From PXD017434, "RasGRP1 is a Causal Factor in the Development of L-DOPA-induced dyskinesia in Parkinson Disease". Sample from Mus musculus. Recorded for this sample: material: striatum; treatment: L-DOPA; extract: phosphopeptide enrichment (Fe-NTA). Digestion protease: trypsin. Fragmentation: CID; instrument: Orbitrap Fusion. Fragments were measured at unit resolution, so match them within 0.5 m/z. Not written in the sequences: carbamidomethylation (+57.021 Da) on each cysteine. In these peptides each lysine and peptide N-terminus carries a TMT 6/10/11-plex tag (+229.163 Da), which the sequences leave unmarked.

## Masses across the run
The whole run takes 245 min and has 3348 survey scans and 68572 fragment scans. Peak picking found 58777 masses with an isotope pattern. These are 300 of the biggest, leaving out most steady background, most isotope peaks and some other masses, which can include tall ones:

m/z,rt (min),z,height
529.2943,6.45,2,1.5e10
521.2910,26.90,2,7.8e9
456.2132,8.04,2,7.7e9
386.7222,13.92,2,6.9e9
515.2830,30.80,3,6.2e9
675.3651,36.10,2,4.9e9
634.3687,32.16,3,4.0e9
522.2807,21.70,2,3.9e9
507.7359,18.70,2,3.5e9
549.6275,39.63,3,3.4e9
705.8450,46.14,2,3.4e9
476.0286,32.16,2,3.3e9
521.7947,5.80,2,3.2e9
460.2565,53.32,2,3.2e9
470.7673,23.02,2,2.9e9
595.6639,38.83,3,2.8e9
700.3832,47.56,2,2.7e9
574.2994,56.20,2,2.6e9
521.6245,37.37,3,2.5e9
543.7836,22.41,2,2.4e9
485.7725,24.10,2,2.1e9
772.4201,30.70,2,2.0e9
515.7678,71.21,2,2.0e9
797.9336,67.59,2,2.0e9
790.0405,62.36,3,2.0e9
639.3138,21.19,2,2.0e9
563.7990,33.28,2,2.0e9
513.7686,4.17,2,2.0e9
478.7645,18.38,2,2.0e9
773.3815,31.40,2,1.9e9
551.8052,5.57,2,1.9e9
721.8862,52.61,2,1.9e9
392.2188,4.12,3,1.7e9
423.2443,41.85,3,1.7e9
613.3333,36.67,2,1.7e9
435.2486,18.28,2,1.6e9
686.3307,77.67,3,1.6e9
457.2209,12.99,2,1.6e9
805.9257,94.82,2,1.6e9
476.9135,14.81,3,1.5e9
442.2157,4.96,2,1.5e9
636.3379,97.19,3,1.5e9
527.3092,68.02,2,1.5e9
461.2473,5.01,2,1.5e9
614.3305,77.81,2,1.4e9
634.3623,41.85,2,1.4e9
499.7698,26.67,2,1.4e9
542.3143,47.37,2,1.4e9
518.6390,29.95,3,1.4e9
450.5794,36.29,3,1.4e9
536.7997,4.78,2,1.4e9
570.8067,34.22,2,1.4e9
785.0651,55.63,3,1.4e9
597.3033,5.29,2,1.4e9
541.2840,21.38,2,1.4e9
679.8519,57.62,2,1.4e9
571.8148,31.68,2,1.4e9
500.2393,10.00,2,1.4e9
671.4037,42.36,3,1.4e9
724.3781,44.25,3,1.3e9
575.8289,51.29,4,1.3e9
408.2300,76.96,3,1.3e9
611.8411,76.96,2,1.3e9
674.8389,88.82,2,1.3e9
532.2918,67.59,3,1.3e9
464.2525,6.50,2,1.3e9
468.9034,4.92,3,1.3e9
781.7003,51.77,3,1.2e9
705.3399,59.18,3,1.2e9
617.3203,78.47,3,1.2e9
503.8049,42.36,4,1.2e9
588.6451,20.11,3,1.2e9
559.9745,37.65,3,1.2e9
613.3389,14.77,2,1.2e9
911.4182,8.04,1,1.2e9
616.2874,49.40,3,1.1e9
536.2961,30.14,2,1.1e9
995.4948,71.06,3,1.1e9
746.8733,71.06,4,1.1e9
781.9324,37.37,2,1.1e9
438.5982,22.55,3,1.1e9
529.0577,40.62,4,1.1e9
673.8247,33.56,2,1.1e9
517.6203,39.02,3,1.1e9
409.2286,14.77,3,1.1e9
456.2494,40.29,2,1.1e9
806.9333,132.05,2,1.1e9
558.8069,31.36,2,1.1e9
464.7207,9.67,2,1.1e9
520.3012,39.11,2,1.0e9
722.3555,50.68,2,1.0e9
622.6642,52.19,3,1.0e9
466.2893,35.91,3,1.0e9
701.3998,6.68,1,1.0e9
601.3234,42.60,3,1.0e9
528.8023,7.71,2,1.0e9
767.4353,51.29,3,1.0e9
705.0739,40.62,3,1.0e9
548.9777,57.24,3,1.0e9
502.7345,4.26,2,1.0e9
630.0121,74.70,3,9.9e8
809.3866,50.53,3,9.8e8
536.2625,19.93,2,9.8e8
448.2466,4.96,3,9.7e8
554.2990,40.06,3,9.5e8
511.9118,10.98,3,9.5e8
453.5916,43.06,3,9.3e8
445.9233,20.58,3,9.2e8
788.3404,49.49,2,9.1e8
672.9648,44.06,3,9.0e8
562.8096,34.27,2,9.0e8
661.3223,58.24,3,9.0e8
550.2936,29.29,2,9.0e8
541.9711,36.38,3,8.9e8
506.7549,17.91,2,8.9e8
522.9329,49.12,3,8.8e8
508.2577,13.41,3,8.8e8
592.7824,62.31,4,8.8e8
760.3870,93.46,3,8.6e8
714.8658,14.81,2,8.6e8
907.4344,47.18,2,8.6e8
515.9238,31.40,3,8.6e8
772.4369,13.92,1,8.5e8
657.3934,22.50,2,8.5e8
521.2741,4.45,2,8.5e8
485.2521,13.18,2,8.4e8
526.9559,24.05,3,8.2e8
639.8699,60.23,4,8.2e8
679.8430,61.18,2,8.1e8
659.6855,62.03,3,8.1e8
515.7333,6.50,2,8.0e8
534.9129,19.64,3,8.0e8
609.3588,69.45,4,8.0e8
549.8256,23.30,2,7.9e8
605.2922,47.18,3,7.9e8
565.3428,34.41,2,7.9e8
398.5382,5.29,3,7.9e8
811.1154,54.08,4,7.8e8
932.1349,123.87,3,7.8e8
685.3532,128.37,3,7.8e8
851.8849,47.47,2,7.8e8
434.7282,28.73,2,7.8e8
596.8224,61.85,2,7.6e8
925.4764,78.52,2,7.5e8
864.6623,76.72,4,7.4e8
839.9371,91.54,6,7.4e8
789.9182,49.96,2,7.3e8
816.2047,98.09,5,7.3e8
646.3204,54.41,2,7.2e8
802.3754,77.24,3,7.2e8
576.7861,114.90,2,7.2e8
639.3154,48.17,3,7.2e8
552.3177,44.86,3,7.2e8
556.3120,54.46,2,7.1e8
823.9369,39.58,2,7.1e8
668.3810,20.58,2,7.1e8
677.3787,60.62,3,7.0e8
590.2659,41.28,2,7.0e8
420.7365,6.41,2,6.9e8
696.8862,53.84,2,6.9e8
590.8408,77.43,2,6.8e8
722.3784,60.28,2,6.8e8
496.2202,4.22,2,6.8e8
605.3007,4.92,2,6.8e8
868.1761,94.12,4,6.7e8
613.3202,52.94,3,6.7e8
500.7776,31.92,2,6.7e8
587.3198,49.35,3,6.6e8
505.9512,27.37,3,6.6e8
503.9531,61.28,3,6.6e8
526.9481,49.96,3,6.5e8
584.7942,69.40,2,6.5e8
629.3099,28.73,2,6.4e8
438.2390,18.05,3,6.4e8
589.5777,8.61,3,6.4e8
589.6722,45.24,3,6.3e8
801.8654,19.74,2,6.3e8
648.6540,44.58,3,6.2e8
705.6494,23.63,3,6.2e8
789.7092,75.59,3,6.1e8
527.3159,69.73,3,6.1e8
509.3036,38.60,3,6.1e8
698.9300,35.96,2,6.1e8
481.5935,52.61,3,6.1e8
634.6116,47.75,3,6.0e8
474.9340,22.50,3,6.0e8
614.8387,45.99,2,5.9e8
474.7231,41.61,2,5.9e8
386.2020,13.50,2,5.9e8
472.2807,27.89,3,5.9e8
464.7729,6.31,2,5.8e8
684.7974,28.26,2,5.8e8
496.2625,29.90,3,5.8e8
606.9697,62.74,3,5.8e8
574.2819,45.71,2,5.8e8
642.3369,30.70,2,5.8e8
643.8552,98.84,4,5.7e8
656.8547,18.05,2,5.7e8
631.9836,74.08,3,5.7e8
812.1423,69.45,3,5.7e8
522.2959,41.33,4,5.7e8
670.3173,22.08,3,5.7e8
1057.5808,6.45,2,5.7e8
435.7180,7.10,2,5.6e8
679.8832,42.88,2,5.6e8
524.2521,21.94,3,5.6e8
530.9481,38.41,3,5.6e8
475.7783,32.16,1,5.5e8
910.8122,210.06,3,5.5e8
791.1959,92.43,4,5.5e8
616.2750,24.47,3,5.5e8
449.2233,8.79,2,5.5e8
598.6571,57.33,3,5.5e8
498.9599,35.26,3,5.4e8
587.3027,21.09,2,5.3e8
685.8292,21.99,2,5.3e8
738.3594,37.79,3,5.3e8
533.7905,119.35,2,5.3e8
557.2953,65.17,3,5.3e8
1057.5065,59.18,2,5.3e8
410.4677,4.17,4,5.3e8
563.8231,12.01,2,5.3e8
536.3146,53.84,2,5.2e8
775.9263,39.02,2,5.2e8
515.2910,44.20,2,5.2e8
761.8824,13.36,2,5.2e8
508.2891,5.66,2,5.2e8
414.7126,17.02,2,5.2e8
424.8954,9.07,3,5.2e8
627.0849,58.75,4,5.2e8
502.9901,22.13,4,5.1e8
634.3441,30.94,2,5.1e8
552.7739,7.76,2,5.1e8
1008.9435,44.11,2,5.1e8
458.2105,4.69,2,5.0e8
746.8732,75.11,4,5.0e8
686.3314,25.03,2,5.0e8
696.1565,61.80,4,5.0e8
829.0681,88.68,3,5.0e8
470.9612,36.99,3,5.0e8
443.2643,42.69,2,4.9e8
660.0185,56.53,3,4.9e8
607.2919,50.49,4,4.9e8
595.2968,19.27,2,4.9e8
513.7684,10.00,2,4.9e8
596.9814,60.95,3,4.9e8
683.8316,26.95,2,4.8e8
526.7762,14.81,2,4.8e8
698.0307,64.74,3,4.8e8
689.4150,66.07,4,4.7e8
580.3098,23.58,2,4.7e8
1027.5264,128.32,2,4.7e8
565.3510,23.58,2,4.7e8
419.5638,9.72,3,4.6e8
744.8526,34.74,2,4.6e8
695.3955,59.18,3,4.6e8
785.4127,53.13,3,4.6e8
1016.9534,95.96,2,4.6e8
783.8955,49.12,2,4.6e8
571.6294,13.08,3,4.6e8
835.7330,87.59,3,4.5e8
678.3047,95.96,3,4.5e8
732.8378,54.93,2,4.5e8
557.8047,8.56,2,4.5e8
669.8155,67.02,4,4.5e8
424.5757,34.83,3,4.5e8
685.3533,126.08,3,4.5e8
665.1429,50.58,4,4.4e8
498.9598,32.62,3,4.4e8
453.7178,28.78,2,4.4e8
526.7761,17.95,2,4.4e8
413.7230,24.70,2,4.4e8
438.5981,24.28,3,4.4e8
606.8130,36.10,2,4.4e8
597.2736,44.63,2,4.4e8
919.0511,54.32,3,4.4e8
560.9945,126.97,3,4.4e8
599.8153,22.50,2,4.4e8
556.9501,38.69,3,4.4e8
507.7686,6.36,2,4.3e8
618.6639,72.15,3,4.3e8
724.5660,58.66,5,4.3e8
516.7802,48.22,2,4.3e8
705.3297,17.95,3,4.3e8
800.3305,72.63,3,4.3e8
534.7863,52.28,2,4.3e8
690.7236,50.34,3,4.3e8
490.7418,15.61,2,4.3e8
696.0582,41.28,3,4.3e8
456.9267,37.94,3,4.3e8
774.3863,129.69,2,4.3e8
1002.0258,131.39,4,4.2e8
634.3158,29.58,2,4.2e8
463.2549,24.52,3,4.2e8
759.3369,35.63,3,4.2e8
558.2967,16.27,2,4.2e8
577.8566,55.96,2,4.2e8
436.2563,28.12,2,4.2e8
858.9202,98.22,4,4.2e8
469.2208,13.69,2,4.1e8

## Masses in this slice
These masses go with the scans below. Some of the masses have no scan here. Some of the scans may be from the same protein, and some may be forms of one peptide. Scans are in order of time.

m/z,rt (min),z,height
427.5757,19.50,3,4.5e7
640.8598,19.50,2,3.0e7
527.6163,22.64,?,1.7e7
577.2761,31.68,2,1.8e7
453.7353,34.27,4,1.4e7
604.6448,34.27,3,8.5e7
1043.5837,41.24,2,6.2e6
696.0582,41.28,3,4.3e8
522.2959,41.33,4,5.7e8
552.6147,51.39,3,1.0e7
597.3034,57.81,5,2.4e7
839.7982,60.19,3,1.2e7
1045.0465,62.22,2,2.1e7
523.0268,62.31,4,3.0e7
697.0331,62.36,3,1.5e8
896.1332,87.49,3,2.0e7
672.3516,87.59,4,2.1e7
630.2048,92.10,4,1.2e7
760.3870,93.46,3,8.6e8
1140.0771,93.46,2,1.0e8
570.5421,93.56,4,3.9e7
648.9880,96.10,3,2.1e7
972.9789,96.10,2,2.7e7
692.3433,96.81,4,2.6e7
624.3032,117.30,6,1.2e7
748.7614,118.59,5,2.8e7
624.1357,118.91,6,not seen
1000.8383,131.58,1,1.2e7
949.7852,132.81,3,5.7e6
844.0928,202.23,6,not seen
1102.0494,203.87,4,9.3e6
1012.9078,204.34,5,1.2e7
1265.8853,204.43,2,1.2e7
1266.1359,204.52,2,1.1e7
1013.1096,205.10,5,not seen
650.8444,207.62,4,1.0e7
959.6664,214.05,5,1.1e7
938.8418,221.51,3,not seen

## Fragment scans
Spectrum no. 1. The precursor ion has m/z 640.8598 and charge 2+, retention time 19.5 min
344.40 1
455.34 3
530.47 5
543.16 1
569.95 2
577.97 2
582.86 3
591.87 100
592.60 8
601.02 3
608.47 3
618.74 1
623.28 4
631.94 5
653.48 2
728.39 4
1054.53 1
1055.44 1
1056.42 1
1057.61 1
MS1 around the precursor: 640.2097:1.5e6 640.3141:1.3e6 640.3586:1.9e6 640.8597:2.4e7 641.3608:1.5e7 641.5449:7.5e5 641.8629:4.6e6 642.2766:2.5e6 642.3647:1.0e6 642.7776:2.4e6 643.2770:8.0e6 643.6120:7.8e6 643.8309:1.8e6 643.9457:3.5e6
Annotation:
y3: 530.47
y5: 728.39
b2-H3PO4: 455.34
b4-H3PO4: 653.48
precursor-H3PO4++: 591.87
precursor-H2O++: 631.94
Match: RS(ph)PTPGK
Est. probability: 80%
Protein: Microtubule-associated protein 1A (Map1a, Q9QYR6), if the peptide is right

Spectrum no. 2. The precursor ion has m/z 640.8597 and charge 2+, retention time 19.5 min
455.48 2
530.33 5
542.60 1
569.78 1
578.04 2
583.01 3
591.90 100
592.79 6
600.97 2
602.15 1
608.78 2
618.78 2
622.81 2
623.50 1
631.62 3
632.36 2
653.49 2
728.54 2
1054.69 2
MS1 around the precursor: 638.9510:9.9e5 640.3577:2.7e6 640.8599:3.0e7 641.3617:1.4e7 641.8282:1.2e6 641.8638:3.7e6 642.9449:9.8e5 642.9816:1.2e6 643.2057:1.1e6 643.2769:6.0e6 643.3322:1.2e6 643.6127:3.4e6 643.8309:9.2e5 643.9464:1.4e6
Annotation:
y3: 530.33
y4: 631.62
y5: 728.54
b2-H3PO4: 455.48
b3-H2O: 632.36
b4-H3PO4: 653.49
precursor-H3PO4++: 591.90
Match: RS(ph)PTPGK
Est. probability: 98%
Protein: Microtubule-associated protein 1A (Map1a, Q9QYR6)

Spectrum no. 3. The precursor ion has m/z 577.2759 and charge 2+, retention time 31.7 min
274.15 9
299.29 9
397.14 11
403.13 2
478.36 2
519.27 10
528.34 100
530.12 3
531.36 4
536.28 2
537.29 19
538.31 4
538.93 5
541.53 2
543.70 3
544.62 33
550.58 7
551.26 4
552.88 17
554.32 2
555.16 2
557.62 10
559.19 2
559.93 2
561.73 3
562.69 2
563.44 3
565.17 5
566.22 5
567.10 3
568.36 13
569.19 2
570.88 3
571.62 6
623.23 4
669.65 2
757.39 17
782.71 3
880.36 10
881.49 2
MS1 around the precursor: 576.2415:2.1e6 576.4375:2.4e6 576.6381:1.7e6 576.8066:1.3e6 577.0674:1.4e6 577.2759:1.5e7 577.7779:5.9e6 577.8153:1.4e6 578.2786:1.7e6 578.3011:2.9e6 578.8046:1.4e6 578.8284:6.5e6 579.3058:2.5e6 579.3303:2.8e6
Annotation:
y2: 274.15
y3: 403.13
y4: 531.36
y6: 757.39
b1: 397.14
b3: 623.23
b5: 880.36
precursor-H3PO4++: 528.34
precursor-H2O++: 568.36
Match: S(ph)PEQEVR
Est. probability: 99%
Protein: Microtubule-associated protein 1A (Map1a, Q9QYR6)

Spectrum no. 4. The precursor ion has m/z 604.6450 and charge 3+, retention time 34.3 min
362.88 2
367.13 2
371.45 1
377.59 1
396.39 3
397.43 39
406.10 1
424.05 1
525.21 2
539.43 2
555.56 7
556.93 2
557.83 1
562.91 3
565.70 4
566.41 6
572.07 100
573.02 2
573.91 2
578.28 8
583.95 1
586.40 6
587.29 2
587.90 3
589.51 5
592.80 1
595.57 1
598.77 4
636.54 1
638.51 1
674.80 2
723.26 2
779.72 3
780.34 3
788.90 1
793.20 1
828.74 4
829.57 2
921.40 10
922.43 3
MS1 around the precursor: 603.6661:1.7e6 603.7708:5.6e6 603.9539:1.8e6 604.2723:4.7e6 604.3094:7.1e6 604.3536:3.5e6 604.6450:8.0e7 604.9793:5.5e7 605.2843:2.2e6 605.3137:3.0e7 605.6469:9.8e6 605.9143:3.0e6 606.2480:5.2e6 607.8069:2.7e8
Annotation:
y6: 525.21
y10: 921.40
b2++: 362.88
b6++: 587.90
b3-H3PO4++ or b7-H3PO4+++: 397.43
precursor-H3PO4+++: 572.07
y10 isotope: 922.43
Match: KHS(ph)PGEITGPGGH
Est. probability: 99%
Protein: Microtubule-associated protein 1A (Map1a, Q9QYR6)

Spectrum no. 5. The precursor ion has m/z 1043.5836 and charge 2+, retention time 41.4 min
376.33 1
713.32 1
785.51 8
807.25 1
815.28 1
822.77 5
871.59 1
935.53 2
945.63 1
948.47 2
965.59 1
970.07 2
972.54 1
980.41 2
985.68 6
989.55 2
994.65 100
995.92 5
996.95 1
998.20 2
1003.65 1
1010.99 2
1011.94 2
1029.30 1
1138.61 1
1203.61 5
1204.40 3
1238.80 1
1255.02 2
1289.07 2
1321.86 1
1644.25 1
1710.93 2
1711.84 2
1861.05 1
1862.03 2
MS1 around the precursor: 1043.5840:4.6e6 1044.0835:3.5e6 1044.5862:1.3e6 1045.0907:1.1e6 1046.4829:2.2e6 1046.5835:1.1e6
Annotation:
y6: 1203.61
b4: 980.41
b8: 1710.93
y8-H3PO4++: 822.77
b3-H3PO4: 785.51
precursor-H3PO4++: 994.65
b8 isotope: 1711.84
Match: DKT(ph)PEEKDK
Est. probability: 99%
Protein: Microtubule-associated protein 1A (Map1a, Q9QYR6)

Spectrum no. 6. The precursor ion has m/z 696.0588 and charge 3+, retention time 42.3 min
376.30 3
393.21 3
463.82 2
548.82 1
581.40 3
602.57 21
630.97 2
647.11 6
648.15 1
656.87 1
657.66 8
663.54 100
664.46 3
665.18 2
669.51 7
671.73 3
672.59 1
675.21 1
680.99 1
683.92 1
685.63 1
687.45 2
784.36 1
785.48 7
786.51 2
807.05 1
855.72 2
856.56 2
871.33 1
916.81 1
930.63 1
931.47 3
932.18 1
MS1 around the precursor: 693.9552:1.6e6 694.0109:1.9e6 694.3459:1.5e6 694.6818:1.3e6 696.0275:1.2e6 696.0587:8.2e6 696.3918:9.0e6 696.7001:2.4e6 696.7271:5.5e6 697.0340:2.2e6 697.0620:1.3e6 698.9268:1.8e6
Annotation:
y1: 376.30
y6++: 602.57
y8+++: 581.40
b3-H3PO4: 785.48
b3-H3PO4++: 393.21
precursor-H3PO4+++: 663.54
b3-H3PO4 isotope: 786.51
Match: DKT(ph)PEEKDK
Est. probability: 85%
Protein: Microtubule-associated protein 1A (Map1a, Q9QYR6)

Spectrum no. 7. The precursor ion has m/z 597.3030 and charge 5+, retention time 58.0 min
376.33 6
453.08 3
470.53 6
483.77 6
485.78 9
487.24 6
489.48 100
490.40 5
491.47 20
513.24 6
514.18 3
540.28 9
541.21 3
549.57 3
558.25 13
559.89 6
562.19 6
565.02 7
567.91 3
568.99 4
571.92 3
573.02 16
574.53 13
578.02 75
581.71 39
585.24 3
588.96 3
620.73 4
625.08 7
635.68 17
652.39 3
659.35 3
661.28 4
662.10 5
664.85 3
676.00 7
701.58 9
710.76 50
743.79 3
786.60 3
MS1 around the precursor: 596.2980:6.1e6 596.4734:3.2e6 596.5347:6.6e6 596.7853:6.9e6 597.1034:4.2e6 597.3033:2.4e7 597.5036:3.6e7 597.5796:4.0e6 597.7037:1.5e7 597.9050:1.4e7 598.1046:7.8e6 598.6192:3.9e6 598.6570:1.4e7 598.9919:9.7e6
Annotation:
y1: 376.33
y2: 513.24
y11+++: 635.68
b2: 487.24
b3: 558.25
b4: 659.35
b7-H3PO4++: 491.47
b10-H3PO4++ or y13-H3PO4+++: 710.76
precursor-H3PO4^5: 578.02
Match: QEATPRS(ph)PCT(ph)PKEQQLHK
Est. probability: 85%
Alternatives: QEAT(ph)PRSPCT(ph)PKEQQLHK (10%)
Positional isomers that this scan does not fully resolve.
Protein: Microtubule-associated protein 1A (Map1a, Q9QYR6)

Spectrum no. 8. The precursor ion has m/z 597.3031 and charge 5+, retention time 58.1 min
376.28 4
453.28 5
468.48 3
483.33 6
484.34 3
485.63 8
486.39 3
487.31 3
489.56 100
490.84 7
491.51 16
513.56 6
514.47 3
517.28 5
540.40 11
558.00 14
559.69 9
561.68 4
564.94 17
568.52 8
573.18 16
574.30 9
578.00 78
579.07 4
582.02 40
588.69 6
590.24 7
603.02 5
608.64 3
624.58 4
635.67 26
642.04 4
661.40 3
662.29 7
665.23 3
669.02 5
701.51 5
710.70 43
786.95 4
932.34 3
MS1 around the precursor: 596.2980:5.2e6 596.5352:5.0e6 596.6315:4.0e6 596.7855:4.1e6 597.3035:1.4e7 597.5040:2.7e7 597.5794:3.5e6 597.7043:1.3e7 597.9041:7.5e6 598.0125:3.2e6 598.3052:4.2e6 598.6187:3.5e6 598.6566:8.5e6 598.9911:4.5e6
Annotation:
y1: 376.28
y11+++: 635.67
b9++: 669.02
b7-H3PO4++: 491.51
b7++ or b3-H2O: 540.40
b10-H3PO4++ or y13-H3PO4+++: 710.70
precursor-H3PO4^5: 578.00
Match: QEATPRS(ph)PCT(ph)PKEQQLHK
Est. probability: 60%
Alternatives: QEAT(ph)PRSPCT(ph)PKEQQLHK (25%)
Positional isomers that this scan does not fully resolve.
Protein: Microtubule-associated protein 1A (Map1a, Q9QYR6)

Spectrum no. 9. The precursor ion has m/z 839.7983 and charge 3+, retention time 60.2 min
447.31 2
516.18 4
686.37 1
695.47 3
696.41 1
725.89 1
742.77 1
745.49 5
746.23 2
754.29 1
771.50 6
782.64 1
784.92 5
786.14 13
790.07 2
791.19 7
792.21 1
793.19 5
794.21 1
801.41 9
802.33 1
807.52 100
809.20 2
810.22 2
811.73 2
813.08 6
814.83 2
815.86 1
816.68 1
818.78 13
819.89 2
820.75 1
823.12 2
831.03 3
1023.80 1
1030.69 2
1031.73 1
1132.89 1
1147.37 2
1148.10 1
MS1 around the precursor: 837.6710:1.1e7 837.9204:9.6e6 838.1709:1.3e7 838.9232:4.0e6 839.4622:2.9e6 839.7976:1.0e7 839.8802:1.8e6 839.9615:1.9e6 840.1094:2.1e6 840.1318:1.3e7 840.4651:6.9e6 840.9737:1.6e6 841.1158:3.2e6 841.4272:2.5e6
Annotation:
y5++: 516.18
b8-H3PO4++: 695.47
precursor-H3PO4+++: 807.52
Match: EM(ox)TLDQKS(ph)PEKAK
Est. probability: 60%
Alternatives: EM(ox)T(ph)LDQKSPEKAK (30%)
Positional isomers that this scan does not fully resolve.
Protein: Microtubule-associated protein 1A (Map1a, Q9QYR6)

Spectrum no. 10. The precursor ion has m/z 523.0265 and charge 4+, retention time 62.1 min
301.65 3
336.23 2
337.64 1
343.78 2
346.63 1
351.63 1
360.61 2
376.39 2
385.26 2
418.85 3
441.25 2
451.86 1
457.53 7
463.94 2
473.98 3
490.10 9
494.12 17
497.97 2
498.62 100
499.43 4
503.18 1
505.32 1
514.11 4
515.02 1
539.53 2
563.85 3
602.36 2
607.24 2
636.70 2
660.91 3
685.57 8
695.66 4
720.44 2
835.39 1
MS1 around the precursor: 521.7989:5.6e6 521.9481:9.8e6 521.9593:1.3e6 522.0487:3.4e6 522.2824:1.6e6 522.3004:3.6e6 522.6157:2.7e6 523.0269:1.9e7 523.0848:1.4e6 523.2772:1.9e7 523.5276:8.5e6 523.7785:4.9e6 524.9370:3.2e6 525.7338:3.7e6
Annotation:
y3++: 301.65
y5++: 563.85
y7++: 685.57
b4: 720.44
b7++: 660.91
y7-H3PO4++: 636.70
b8-H3PO4++: 695.66
precursor-H3PO4++++: 498.62
Match: EM(ox)TLDQKS(ph)PEK
Est. probability: 99%
Protein: Microtubule-associated protein 1A (Map1a, Q9QYR6)

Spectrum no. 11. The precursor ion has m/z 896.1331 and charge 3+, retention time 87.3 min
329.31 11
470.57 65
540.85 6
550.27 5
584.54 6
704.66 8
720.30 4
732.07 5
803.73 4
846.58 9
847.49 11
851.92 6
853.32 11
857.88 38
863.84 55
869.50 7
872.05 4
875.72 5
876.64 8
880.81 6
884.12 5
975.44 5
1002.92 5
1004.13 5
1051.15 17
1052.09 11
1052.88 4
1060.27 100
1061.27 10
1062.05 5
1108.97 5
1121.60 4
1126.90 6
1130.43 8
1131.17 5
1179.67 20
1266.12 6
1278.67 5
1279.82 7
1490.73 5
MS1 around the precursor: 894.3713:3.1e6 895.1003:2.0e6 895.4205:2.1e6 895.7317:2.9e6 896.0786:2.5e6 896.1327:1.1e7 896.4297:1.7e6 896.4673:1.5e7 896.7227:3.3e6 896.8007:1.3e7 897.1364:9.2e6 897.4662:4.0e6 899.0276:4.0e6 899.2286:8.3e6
Annotation:
y13++: 846.58
b1: 329.31
b4: 584.54
b11: 1278.67
b13: 1490.73
y8-H3PO4++: 550.27
b17-H3PO4++: 1060.27
y4 or y10+++: 470.57
b10 or y20++: 1179.67
precursor-H3PO4+++: 863.84
Match: VPSAPGQESPVPDTKST(ph)PPTR
Est. probability: 60%
Alternatives: VPSAPGQESPVPDTKS(ph)TPPTR (15%); VPSAPGQESPVPDT(ph)KSTPPTR (5%)
Positional isomers that this scan does not fully resolve.
Protein: Microtubule-associated protein 1A (Map1a, Q9QYR6)

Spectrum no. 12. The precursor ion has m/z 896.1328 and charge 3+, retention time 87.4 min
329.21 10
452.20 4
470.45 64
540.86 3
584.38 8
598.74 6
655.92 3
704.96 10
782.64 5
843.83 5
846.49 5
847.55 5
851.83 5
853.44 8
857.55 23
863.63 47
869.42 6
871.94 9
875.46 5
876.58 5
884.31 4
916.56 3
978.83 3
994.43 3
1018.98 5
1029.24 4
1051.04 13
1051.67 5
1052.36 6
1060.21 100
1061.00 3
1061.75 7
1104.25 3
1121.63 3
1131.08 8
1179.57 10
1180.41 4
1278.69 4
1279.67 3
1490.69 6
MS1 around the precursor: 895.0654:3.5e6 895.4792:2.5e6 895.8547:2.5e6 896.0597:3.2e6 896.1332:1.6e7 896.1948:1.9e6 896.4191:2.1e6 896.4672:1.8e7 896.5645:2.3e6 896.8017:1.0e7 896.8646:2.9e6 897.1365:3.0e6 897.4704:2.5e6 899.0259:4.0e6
Annotation:
y8++: 598.74
y10++: 704.96
y10+++: 470.45
y13++: 846.49
y19++: 1131.08
b1: 329.21
b4: 584.38
b11: 1278.69
y4-H2O: 452.20
y10-H3PO4++: 655.92
y16-H2O++: 994.43
b17-H3PO4++: 1060.21
b10 or y20++: 1179.57
precursor-H3PO4+++: 863.63
b11 isotope: 1279.67
Match: VPSAPGQESPVPDTKST(ph)PPTR
Est. probability: 70%
Alternatives: VPSAPGQESPVPDTKS(ph)TPPTR (15%); VPSAPGQESPVPDT(ph)KSTPPTR (10%)
Positional isomers that this scan does not fully resolve.
Protein: Microtubule-associated protein 1A (Map1a, Q9QYR6)

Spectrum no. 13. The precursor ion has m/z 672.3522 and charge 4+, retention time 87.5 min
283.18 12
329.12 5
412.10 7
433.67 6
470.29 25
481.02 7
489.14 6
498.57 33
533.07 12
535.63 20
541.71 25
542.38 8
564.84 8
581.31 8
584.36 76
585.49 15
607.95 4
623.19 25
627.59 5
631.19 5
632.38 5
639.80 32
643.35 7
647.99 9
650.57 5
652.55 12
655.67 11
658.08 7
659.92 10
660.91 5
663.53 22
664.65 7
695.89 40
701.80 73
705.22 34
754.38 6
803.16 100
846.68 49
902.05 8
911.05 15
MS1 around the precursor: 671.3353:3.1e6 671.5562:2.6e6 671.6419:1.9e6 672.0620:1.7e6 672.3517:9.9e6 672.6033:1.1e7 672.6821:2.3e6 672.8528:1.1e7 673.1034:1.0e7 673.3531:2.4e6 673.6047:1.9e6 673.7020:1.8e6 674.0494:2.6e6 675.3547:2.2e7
Annotation:
y4: 470.29
y10++: 705.22
y12++: 803.16
y12+++: 535.63
y13++: 846.68
y13+++: 564.84
y14++: 911.05
y15+++: 650.57
y17+++: 701.80
b1: 329.12
b4: 584.36
b11++: 639.80
y14-H2O++: 902.05
b10-H2O++: 581.31
b5-H2O or y16-H2O+++: 663.53
y10-H2O++ or y17-H2O+++: 695.89
precursor-H3PO4++++: 647.99
b4 isotope: 585.49
Match: VPSAPGQESPVPDTKST(ph)PPTR
Est. probability: 65%
Alternatives: VPSAPGQESPVPDTKS(ph)TPPTR (15%); VPSAPGQESPVPDT(ph)KSTPPTR (10%)
Positional isomers that this scan does not fully resolve.
Protein: Microtubule-associated protein 1A (Map1a, Q9QYR6)

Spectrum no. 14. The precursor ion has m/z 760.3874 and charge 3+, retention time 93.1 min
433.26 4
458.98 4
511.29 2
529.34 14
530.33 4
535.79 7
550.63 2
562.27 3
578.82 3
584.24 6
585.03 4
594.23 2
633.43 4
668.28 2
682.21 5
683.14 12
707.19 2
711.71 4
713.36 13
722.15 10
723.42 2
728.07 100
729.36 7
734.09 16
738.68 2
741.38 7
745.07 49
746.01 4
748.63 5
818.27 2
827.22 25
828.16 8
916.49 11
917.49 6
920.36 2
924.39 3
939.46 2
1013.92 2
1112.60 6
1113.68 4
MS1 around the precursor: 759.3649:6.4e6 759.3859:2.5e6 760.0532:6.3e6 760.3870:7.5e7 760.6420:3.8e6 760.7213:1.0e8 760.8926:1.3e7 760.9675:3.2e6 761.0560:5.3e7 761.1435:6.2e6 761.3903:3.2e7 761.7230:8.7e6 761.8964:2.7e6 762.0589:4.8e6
Annotation:
y2: 433.26
y3: 562.27
y6: 916.49
y6++: 458.98
y8: 1112.60
y13++: 827.22
b3-H3PO4: 529.34
b10-H3PO4++: 633.43
b3-H3PO4 isotope: 530.33
y6 isotope: 917.49
y8 isotope: 1113.68
Match: ETS(ph)PTRGEPVPAWEGK
Est. probability: 70%
Alternatives: ETSPT(ph)RGEPVPAWEGK (10%); ET(ph)SPTRGEPVPAWEGK (5%)
Positional isomers that this scan does not fully resolve.
Protein: Microtubule-associated protein 1A (Map1a, Q9QYR6)

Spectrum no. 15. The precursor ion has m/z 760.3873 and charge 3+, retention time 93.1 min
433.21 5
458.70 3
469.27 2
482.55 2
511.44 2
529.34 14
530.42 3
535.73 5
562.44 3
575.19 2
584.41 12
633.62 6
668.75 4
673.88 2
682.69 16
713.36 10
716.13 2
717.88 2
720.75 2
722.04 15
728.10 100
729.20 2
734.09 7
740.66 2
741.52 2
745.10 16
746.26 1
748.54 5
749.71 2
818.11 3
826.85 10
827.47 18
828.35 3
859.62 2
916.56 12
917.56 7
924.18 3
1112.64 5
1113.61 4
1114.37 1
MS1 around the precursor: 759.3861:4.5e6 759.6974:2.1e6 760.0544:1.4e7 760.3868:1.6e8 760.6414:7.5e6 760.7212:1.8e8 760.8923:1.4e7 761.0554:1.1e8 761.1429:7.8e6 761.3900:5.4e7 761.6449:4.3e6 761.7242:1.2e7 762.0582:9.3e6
Annotation:
y2: 433.21
y3: 562.44
y4: 748.54
y6: 916.56
y6++: 458.70
y8: 1112.64
y13++: 826.85
b8++: 584.41
b10++: 682.69
b14++: 924.18
y13-H2O++: 818.11
b3-H3PO4: 529.34
b8-H3PO4++: 535.73
b10-H3PO4++: 633.62
b11-H2O++: 722.04
b3-H3PO4 isotope: 530.42
y4 isotope: 749.71
y6 isotope: 917.56
Match: ETS(ph)PTRGEPVPAWEGK
Est. probability: 80%
Alternatives: ET(ph)SPTRGEPVPAWEGK (5%)
Positional isomers that this scan does not fully resolve.
Protein: Microtubule-associated protein 1A (Map1a, Q9QYR6)

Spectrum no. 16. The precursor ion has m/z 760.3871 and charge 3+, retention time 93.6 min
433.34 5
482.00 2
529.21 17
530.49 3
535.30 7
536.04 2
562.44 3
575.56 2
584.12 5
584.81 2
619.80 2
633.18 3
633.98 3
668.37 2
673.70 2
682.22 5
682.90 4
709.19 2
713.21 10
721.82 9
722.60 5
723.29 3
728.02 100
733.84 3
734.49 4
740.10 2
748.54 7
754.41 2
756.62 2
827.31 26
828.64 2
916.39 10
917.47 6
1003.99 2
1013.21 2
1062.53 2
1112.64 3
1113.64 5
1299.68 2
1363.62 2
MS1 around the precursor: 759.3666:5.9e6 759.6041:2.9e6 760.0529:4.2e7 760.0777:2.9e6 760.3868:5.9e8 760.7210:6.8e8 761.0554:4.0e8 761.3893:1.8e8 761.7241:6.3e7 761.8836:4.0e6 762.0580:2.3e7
Annotation:
y2: 433.34
y3: 562.44
y4: 748.54
y6: 916.39
y8: 1112.64
y13++: 827.31
b10: 1363.62
b3-H3PO4: 529.21
b8-H3PO4++: 535.30
b11-H2O++: 721.82
precursor-H3PO4+++: 728.02
y6 isotope: 917.47
Match: ETS(ph)PTRGEPVPAWEGK
Est. probability: 85%
Alternatives: ET(ph)SPTRGEPVPAWEGK (5%)
Positional isomers that this scan does not fully resolve.
Protein: Microtubule-associated protein 1A (Map1a, Q9QYR6)

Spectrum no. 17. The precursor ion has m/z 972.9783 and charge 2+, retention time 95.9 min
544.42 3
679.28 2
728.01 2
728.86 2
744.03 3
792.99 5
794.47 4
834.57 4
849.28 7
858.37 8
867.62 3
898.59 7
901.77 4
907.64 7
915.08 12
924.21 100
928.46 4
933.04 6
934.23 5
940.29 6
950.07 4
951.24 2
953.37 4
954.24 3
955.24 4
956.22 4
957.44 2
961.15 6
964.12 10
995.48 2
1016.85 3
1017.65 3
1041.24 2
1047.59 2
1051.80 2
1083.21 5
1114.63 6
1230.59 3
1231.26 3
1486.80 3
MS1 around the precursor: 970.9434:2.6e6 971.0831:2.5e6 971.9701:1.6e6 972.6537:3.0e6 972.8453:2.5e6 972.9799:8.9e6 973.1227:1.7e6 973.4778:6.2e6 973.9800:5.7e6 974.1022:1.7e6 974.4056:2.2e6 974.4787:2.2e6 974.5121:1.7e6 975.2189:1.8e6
Annotation:
b5: 1114.63
y8-H2O: 928.46
b3-H3PO4: 544.42
b4-H3PO4: 901.77
b10-H3PO4++: 794.47
b11-H3PO4++: 858.37
precursor-H3PO4++: 924.21
precursor-H2O++: 964.12
Match: MNS(ph)KDNVQETQI
Est. probability: 98%
Protein: Leucine-rich repeat-containing protein 4C (Lrrc4c, Q8C031)

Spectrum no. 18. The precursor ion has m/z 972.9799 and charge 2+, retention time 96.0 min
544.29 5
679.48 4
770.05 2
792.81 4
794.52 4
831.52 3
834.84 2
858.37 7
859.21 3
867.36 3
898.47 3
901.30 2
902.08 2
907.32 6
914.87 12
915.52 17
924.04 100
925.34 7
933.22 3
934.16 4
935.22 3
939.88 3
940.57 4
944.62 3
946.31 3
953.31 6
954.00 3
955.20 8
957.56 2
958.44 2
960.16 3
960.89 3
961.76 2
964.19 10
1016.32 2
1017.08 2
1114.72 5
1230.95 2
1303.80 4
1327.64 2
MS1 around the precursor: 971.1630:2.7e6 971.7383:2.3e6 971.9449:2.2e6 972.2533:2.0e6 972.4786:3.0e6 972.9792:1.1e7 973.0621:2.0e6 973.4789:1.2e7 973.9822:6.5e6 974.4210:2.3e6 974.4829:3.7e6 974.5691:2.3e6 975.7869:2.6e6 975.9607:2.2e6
Annotation:
y7: 831.52
y8: 946.31
y9: 1303.80
b5: 1114.72
b7: 1327.64
b3-H3PO4: 544.29
b8-H3PO4++: 679.48
b10-H3PO4++: 794.52
precursor-H3PO4++: 924.04
precursor-H2O++: 964.19
Match: MNS(ph)KDNVQETQI
Est. probability: 99%
Protein: Leucine-rich repeat-containing protein 4C (Lrrc4c, Q8C031)

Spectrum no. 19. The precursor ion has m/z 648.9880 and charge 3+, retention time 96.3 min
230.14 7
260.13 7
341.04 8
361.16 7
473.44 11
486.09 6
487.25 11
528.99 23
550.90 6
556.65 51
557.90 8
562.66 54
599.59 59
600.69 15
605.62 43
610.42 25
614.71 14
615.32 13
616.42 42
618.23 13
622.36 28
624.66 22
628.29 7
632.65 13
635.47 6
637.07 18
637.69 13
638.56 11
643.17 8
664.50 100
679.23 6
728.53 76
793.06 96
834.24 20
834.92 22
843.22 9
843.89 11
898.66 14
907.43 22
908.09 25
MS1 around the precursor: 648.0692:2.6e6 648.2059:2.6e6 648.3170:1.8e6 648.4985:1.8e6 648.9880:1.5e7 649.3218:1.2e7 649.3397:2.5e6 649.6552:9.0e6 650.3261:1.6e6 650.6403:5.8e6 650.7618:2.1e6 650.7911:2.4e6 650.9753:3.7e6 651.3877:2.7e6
Annotation:
y2: 260.13
y5: 618.23
b5++: 557.90
b6++: 614.71
b7++: 664.50
b8++: 728.53
b10++: 843.89
b11++: 907.43
b8-H3PO4++: 679.23
b11-H2O++: 898.66
y11++ or b9++: 793.06
precursor-H3PO4+++: 616.42
Match: MNS(ph)KDNVQETQI
Est. probability: 99%
Protein: Leucine-rich repeat-containing protein 4C (Lrrc4c, Q8C031)

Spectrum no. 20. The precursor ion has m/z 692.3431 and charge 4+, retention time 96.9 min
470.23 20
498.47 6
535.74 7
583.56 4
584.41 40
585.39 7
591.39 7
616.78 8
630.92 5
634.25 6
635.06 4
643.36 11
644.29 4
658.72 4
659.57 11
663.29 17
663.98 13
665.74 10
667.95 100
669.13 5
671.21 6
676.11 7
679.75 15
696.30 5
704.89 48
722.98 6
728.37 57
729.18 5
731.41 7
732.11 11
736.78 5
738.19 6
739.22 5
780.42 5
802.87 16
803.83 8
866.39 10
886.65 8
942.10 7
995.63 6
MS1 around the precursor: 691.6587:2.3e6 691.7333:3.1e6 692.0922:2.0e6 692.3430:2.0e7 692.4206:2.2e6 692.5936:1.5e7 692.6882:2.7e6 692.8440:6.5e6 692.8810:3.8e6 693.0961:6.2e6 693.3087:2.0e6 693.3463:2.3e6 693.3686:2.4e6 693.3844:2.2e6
Annotation:
y4: 470.23
y6: 738.19
y10++: 704.89
y12++: 802.87
y13++: 886.65
b4: 584.41
b7: 866.39
b8: 995.63
b12++: 728.37
b5-H2O: 663.29
b11++ or b12-H3PO4++: 679.75
precursor-H3PO4++++: 667.95
b4 isotope: 585.39
Match: VPSAPGQES(ph)PVPDTKST(ph)PPTR
Est. probability: 70%
Alternatives: VPSAPGQES(ph)PVPDTKS(ph)TPPTR (10%); VPSAPGQES(ph)PVPDT(ph)KSTPPTR (5%)
Positional isomers that this scan does not fully resolve.
Protein: Microtubule-associated protein 1A (Map1a, Q9QYR6)

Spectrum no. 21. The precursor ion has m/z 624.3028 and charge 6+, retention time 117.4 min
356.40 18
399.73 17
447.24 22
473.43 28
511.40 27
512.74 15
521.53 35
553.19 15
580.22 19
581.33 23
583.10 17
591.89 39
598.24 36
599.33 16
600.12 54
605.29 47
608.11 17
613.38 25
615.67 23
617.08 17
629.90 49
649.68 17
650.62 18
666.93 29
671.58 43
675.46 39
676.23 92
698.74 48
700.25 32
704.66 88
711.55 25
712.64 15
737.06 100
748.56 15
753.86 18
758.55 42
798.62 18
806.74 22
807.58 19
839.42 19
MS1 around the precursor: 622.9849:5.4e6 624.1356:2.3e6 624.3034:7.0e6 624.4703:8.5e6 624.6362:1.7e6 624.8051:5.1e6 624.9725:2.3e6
Annotation: -
Match: not identified

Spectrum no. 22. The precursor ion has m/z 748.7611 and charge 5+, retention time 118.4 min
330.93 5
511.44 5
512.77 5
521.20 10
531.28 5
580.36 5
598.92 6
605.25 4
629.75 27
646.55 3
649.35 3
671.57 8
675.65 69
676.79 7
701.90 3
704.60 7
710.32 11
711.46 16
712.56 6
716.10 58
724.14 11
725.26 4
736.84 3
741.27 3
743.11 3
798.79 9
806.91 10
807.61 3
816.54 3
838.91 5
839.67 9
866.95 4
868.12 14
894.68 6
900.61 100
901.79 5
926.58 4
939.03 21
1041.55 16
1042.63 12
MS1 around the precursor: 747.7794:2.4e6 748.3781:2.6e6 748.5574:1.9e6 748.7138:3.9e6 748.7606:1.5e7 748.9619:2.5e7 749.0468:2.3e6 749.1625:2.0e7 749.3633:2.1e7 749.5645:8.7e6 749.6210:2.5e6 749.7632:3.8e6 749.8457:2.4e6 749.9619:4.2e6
Annotation:
y21+++: 868.12
b3: 511.44
b5: 711.46
b6: 798.79
b7: 926.58
b8: 1041.55
b5 isotope: 712.56
b8 isotope: 1042.63
Match: APISLSQDPS(ph)PPLNGSTTSCGPDRRTPS(ph)PK via the M+1 peak
Est. probability: 30%
Alternatives: APISLSQDPS(ph)PPLNGSTTSCGPDRRT(ph)PSPK via the M+1 peak (15%); APISLSQDPSPPLN(deam)GSTTSCGPDRRT(ph)PS(ph)PK (10%)
Protein: Microtubule-associated protein 1A (Map1a, Q9QYR6), if the peptide is right

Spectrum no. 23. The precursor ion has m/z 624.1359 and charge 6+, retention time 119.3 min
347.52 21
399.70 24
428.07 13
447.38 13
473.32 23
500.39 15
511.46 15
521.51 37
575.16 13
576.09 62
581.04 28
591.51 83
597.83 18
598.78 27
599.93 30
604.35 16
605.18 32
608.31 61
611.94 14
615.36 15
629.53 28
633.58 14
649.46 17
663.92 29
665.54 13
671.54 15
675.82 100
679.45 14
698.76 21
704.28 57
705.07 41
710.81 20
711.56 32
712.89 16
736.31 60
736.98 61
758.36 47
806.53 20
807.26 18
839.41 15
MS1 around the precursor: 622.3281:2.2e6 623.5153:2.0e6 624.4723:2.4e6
Annotation: -
Match: unknown

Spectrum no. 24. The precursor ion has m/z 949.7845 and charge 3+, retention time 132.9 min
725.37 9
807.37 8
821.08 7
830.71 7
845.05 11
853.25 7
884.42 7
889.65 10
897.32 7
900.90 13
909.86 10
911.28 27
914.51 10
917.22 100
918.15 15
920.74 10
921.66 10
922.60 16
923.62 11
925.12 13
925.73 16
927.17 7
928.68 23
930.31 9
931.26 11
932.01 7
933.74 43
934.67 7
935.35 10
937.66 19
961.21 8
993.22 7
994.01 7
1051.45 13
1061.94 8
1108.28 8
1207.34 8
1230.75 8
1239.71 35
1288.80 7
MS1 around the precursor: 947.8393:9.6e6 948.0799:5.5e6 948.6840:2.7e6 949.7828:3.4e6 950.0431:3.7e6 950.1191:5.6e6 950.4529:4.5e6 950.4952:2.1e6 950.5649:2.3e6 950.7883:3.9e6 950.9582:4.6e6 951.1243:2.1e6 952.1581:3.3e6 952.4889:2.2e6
Annotation:
y7: 928.68
b5: 807.37
b6: 922.60
b7: 1051.45
b14++: 909.86
y16-H3PO4++: 914.51
b20-H3PO4++: 1239.71
precursor-H3PO4+++: 917.22
b6 isotope: 923.62
Match: ESTFLDEGPNEQEITPLQHT(ph)PR
Est. probability: 85%
Protein: Microtubule-associated protein 1A (Map1a, Q9QYR6)

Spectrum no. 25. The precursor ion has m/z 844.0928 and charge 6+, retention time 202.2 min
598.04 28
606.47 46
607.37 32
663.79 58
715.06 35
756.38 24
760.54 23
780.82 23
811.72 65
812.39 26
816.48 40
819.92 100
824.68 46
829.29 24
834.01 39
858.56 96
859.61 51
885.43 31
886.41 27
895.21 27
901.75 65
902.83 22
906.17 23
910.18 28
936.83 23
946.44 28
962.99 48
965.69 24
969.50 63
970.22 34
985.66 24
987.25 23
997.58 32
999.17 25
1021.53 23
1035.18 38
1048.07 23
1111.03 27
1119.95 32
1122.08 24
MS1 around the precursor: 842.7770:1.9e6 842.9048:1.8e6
Annotation:
y4: 663.79
y5: 760.54
b5: 756.38
b6: 885.43
b7-NH3: 965.69
y20-H3PO4++ or b16++: 1122.08
Match: TQEPAEPQKDELLGFTDQSFS(ph)PEDAESLSVLSVVSPDTAK
Est. probability: 30%
Alternatives: TQEPAEPQKDELLGFTDQSFSPEDAESLSVLSVVS(ph)PDTAK (25%); TQEPAEPQKDELLGFTDQSFSPEDAESLSVLS(ph)VVSPDTAK (10%); TQEPAEPQKDELLGFTDQSFSPEDAESLS(ph)VLSVVSPDTAK (5%)
Positional isomers that this scan does not fully resolve.
Protein: Microtubule-associated protein 1A (Map1a, Q9QYR6), if the peptide is right

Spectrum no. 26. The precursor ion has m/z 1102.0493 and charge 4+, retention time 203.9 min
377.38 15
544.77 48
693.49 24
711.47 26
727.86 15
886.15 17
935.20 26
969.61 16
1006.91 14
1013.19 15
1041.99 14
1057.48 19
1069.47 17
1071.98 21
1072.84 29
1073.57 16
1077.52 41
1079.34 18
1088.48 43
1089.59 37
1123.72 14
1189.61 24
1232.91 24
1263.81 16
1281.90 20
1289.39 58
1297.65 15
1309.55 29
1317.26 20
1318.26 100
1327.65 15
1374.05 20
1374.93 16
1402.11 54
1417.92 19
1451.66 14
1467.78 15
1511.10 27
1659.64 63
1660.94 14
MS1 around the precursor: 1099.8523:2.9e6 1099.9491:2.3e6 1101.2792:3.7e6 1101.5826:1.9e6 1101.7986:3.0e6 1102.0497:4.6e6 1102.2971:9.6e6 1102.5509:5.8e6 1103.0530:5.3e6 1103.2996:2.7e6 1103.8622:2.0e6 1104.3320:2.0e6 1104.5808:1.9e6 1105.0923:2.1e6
Annotation:
y7: 711.47
y10: 1088.48
y10++: 544.77
y11: 1189.61
y13: 1417.92
y24++: 1289.39
y26++: 1374.05
y29++: 1511.10
y31+++: 1079.34
b1: 377.38
b7: 969.61
b10: 1297.65
b15++: 886.15
b23++: 1232.91
y19++ or y20-H3PO4++: 1041.99
precursor-H3PO4++++: 1077.52
y10 isotope: 1089.59
Match: FPPGLEVAEQSSGELGPGNEPAAHSLWDLTPLS(ph)PAPLASR via the M+1 peak
Est. probability: 70%
Alternatives: FPPGLEVAEQSSGELGPGN(deam)EPAAHSLWDLTPLS(ph)PAPLASR (10%); FPPGLEVAEQSSGELGPGNEPAAHSLWDLTPLSPAPLAS(ph)R via the M+1 peak (5%)
Protein: Microtubule-associated protein 1A (Map1a, Q9QYR6)

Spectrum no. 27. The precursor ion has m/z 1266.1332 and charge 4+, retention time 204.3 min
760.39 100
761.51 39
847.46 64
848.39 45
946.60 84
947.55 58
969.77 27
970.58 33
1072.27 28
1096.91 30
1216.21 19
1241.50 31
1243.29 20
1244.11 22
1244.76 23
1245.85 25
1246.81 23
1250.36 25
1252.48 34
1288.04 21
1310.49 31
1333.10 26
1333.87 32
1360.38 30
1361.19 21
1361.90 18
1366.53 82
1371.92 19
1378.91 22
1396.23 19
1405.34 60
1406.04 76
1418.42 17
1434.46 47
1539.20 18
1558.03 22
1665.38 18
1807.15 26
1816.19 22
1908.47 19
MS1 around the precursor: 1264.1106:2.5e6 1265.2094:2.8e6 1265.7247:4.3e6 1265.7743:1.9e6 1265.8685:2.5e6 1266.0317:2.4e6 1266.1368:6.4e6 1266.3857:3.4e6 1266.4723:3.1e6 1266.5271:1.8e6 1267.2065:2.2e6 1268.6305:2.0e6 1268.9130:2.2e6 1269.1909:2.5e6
Annotation:
y5: 760.39
y6: 847.46
y7: 946.60
y10: 1245.85
y22++: 1288.04
b13++: 969.77
y21++ or b18++: 1244.11
precursor-H3PO4++++: 1241.50
y5 isotope: 761.51
y6 isotope: 848.39
y7 isotope: 947.55
y10 isotope: 1246.81
Match: TQEPAEPQKDELLGFTDQSFS(ph)PEDAESLSVLSVVSPDTAK via the M+2 peak
Est. probability: 25%
Alternatives: TQEPAEPQKDELLGFTDQSFSPEDAES(ph)LSVLSVVSPDTAK via the M+2 peak (5%); TQEPAEPQKDELLGFTDQSFSPEDAESLS(ph)VLSVVSPDTAK via the M+2 peak (5%)
Positional isomers that this scan does not fully resolve.
Protein: Microtubule-associated protein 1A (Map1a, Q9QYR6), if the peptide is right

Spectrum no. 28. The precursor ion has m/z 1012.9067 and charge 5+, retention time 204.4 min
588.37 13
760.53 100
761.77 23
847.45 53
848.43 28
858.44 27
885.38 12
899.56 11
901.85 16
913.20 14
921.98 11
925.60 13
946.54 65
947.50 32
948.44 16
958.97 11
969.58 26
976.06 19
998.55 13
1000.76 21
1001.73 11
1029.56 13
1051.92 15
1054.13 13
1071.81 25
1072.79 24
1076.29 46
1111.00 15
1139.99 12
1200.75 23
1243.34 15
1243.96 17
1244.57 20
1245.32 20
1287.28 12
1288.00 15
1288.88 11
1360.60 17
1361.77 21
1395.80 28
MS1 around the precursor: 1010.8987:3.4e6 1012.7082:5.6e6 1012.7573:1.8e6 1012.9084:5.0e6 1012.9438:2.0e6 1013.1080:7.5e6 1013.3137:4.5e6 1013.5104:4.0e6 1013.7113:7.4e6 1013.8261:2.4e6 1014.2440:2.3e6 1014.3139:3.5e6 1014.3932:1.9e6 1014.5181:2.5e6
Annotation:
y5: 760.53
y6: 847.45
y7: 946.54
y21++: 1244.57
y22++: 1288.00
b3: 588.37
b6: 885.38
b12++: 913.20
b13++: 969.58
b15++: 1071.81
b19++: 1287.28
b20++ or y24-H3PO4++: 1360.60
y6 isotope: 848.43
y7 isotope: 947.50
Match: TQEPAEPQKDELLGFTDQSFS(ph)PEDAESLSVLSVVSPDTAK via the M+1 peak
Est. probability: 40%
Alternatives: TQEPAEPQKDELLGFTDQSFSPEDAESLS(ph)VLSVVSPDTAK via the M+1 peak (10%); TQEPAEPQKDELLGFTDQSFSPEDAES(ph)LSVLSVVSPDTAK via the M+1 peak (10%); TQEPAEPQKDELLGFTDQSFSPEDAESLSVLS(ph)VVSPDTAK via the M+1 peak (5%)
Positional isomers that this scan does not fully resolve.
Protein: Microtubule-associated protein 1A (Map1a, Q9QYR6), if the peptide is right

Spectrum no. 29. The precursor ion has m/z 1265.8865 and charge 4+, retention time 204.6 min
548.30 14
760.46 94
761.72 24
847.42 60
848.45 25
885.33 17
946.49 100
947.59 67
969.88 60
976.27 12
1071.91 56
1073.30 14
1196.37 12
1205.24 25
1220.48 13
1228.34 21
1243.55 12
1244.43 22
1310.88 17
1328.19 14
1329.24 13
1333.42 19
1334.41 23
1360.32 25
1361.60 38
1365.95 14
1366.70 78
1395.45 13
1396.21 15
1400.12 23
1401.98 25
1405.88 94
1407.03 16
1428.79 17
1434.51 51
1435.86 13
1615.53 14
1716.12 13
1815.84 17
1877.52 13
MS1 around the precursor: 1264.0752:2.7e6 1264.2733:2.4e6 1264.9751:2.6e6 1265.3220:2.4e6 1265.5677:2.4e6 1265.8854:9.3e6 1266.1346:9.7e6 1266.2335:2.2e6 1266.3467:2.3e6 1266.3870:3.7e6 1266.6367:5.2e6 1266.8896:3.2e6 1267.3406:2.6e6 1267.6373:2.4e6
Annotation:
y3: 548.30
y5: 760.46
y6: 847.42
y7: 946.49
y21++: 1244.43
b6: 885.33
b13++: 969.88
b15++: 1071.91
b18++: 1243.55
y24-H2O++: 1400.12
b21-H3PO4++: 1395.45
y24-H3PO4++ or y33+++: 1360.32
y6 isotope: 848.45
y7 isotope: 947.59
Match: TQEPAEPQKDELLGFTDQSFS(ph)PEDAESLSVLSVVSPDTAK via the M+1 peak
Est. probability: 45%
Alternatives: TQEPAEPQKDELLGFTDQSFSPEDAESLS(ph)VLSVVSPDTAK via the M+1 peak (10%); TQEPAEPQKDELLGFTDQSFSPEDAES(ph)LSVLSVVSPDTAK via the M+1 peak (10%); TQEPAEPQKDELLGFTDQS(ph)FSPEDAESLSVLSVVSPDTAK via the M+1 peak (10%)
Positional isomers that this scan does not fully resolve.
Protein: Microtubule-associated protein 1A (Map1a, Q9QYR6), if the peptide is right

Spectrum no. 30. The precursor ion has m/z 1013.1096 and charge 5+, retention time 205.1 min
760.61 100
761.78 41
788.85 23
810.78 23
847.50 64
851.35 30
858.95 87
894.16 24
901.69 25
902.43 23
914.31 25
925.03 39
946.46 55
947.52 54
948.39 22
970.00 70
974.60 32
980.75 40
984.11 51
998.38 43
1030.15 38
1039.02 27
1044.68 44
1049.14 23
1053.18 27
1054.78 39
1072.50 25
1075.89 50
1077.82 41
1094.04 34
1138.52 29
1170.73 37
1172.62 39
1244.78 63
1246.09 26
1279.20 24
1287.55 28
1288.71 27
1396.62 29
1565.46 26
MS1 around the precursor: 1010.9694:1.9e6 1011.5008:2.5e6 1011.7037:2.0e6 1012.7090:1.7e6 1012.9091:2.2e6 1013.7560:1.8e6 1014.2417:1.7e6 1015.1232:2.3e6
Annotation:
y5: 760.61
y6: 847.50
y7: 946.46
y20++: 1170.73
b14++: 998.38
y22++ or b19++: 1287.55
y5 isotope: 761.78
Match: TQEPAEPQKDELLGFTDQSFS(ph)PEDAESLSVLSVVSPDTAK via the M+2 peak
Est. probability: 25%
Alternatives: TQEPAEPQKDELLGFTDQSFSPEDAESLS(ph)VLSVVSPDTAK via the M+2 peak (5%); TQEPAEPQKDELLGFTDQSFSPEDAES(ph)LSVLSVVSPDTAK via the M+2 peak (5%); TQEPAEPQKDELLGFTDQSFSPEDAESLSVLS(ph)VVSPDTAK via the M+2 peak (5%)
Positional isomers that this scan does not fully resolve.
Protein: Microtubule-associated protein 1A (Map1a, Q9QYR6), if the peptide is right

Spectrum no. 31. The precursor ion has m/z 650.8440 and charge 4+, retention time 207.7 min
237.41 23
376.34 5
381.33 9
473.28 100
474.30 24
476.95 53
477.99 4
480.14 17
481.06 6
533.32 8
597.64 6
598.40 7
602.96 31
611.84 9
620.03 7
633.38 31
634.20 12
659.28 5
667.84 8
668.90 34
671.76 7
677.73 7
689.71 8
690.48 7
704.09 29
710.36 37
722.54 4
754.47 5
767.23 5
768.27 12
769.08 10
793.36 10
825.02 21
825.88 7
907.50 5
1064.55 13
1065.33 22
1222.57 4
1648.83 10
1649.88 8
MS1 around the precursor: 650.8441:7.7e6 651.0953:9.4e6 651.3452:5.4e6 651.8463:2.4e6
Annotation:
y1: 376.34
y6++: 476.95
y7++: 533.32
y9++: 633.38
y10++: 689.71
b8: 1222.57
b8++: 611.84
b10++: 704.09
b11++: 768.27
b12: 1648.83
b12++: 825.02
b5-H3PO4: 754.47
b9-H2O++: 659.28
y2++ or b2++: 237.41
y2 or b2: 473.28
y16++ or b16++: 1064.55
b12 isotope: 1649.88
Match: NEPTT(ph)PSWLAEIPPWVPK
Est. probability: 75%
Alternatives: NEPTTPS(ph)WLAEIPPWVPK (15%); NEPT(ph)TPSWLAEIPPWVPK (5%)
Positional isomers that this scan does not fully resolve.
Protein: Microtubule-associated protein 1A (Map1a, Q9QYR6)

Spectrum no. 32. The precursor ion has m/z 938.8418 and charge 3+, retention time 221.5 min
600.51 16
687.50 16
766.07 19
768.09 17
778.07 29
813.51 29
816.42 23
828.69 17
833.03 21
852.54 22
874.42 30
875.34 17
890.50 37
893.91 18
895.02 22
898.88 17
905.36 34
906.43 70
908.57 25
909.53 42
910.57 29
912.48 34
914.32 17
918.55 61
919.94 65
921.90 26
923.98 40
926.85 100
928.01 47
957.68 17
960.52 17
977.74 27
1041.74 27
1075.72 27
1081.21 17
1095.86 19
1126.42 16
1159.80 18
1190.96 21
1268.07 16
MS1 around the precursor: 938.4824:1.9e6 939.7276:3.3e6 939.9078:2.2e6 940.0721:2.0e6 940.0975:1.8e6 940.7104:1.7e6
Annotation:
y7: 960.52
y18++: 1095.86
b16++: 977.74
Match: QPAVELPPFNGSDLCVEGISVK
Est. probability: 60%
Protein: Protein monoglycylase TTLL8 (Ttll8, A4Q9F1), if the peptide is right

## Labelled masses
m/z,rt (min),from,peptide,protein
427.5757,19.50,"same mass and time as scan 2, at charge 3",RS(ph)PTPGK,Map1a
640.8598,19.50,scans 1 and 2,RS(ph)PTPGK,Map1a
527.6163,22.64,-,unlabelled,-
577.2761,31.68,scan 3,S(ph)PEQEVR,Map1a
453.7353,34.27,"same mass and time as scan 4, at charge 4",KHS(ph)PGEITGPGGH,Map1a
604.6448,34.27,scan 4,KHS(ph)PGEITGPGGH,Map1a
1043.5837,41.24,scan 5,DKT(ph)PEEKDK,Map1a
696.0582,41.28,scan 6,DKT(ph)PEEKDK,Map1a
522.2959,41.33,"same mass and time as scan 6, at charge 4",DKT(ph)PEEKDK,Map1a
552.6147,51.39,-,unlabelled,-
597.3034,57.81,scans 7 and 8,QEATPRS(ph)PCT(ph)PKEQQLHK (site uncertain),Map1a
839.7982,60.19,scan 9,EM(ox)TLDQKS(ph)PEKAK (site uncertain),Map1a
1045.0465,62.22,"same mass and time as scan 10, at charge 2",EM(ox)TLDQKS(ph)PEK,Map1a
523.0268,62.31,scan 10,EM(ox)TLDQKS(ph)PEK,Map1a
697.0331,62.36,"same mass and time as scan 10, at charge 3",EM(ox)TLDQKS(ph)PEK,Map1a
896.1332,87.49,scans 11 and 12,VPSAPGQESPVPDTKST(ph)PPTR (site uncertain),Map1a
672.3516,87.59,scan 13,VPSAPGQESPVPDTKST(ph)PPTR (site uncertain),Map1a
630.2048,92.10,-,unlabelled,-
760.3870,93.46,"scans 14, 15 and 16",ETS(ph)PTRGEPVPAWEGK (site uncertain),Map1a
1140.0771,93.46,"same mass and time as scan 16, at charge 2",ETS(ph)PTRGEPVPAWEGK (site uncertain),Map1a
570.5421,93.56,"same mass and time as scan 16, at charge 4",ETS(ph)PTRGEPVPAWEGK (site uncertain),Map1a
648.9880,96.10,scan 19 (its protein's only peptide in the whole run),MNS(ph)KDNVQETQI,Lrrc4c (rests on one peptide)
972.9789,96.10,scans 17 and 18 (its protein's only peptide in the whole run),MNS(ph)KDNVQETQI,Lrrc4c (rests on one peptide)
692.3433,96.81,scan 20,VPSAPGQES(ph)PVPDTKST(ph)PPTR (site uncertain),Map1a
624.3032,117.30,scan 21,unlabelled,-
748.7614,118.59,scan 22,APISLSQDPS(ph)PPLNGSTTSCGPDRRTPS(ph)PK via the M+1 peak (only a guess),"Map1a, if the peptide is right"
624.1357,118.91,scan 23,unlabelled,-
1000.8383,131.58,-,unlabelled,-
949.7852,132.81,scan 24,ESTFLDEGPNEQEITPLQHT(ph)PR,Map1a
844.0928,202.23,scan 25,TQEPAEPQKDELLGFTDQSFS(ph)PEDAESLSVLSVVSPDTAK (only a guess),"Map1a, if the peptide is right"
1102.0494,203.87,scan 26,FPPGLEVAEQSSGELGPGNEPAAHSLWDLTPLS(ph)PAPLASR via the M+1 peak (modification uncertain),Map1a
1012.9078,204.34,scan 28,TQEPAEPQKDELLGFTDQSFS(ph)PEDAESLSVLSVVSPDTAK via the M+1 peak (only a guess),"Map1a, if the peptide is right"
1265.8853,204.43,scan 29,TQEPAEPQKDELLGFTDQSFS(ph)PEDAESLSVLSVVSPDTAK via the M+1 peak (only a guess),"Map1a, if the peptide is right"
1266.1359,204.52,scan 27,TQEPAEPQKDELLGFTDQSFS(ph)PEDAESLSVLSVVSPDTAK via the M+2 peak (only a guess),"Map1a, if the peptide is right"
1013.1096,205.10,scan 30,TQEPAEPQKDELLGFTDQSFS(ph)PEDAESLSVLSVVSPDTAK via the M+2 peak (only a guess),"Map1a, if the peptide is right"
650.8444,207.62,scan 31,NEPTT(ph)PSWLAEIPPWVPK (site uncertain),Map1a
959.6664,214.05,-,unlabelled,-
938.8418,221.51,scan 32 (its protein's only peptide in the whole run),QPAVELPPFNGSDLCVEGISVK (uncertain),"Ttll8, if the peptide is right (rests on one peptide)"

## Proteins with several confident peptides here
- Scans 2, 3, 4, 5, 6, 7, 8, 9, 10, 11, 12, 13, 14, 15, 16, 20, 24, 26 and 31: 12 peptides of Microtubule-associated protein 1A (Map1a, Q9QYR6). These scans cover residues 1153-1170, 1287-1299, 1470-1478, 1573-1585, 1632-1654, 1698-1719, 1781-1819, 2249-2288 and 2602-2608 of its 2776 residues. Scans 1, 22, 25, 27, 28, 29 and 30 may belong here too.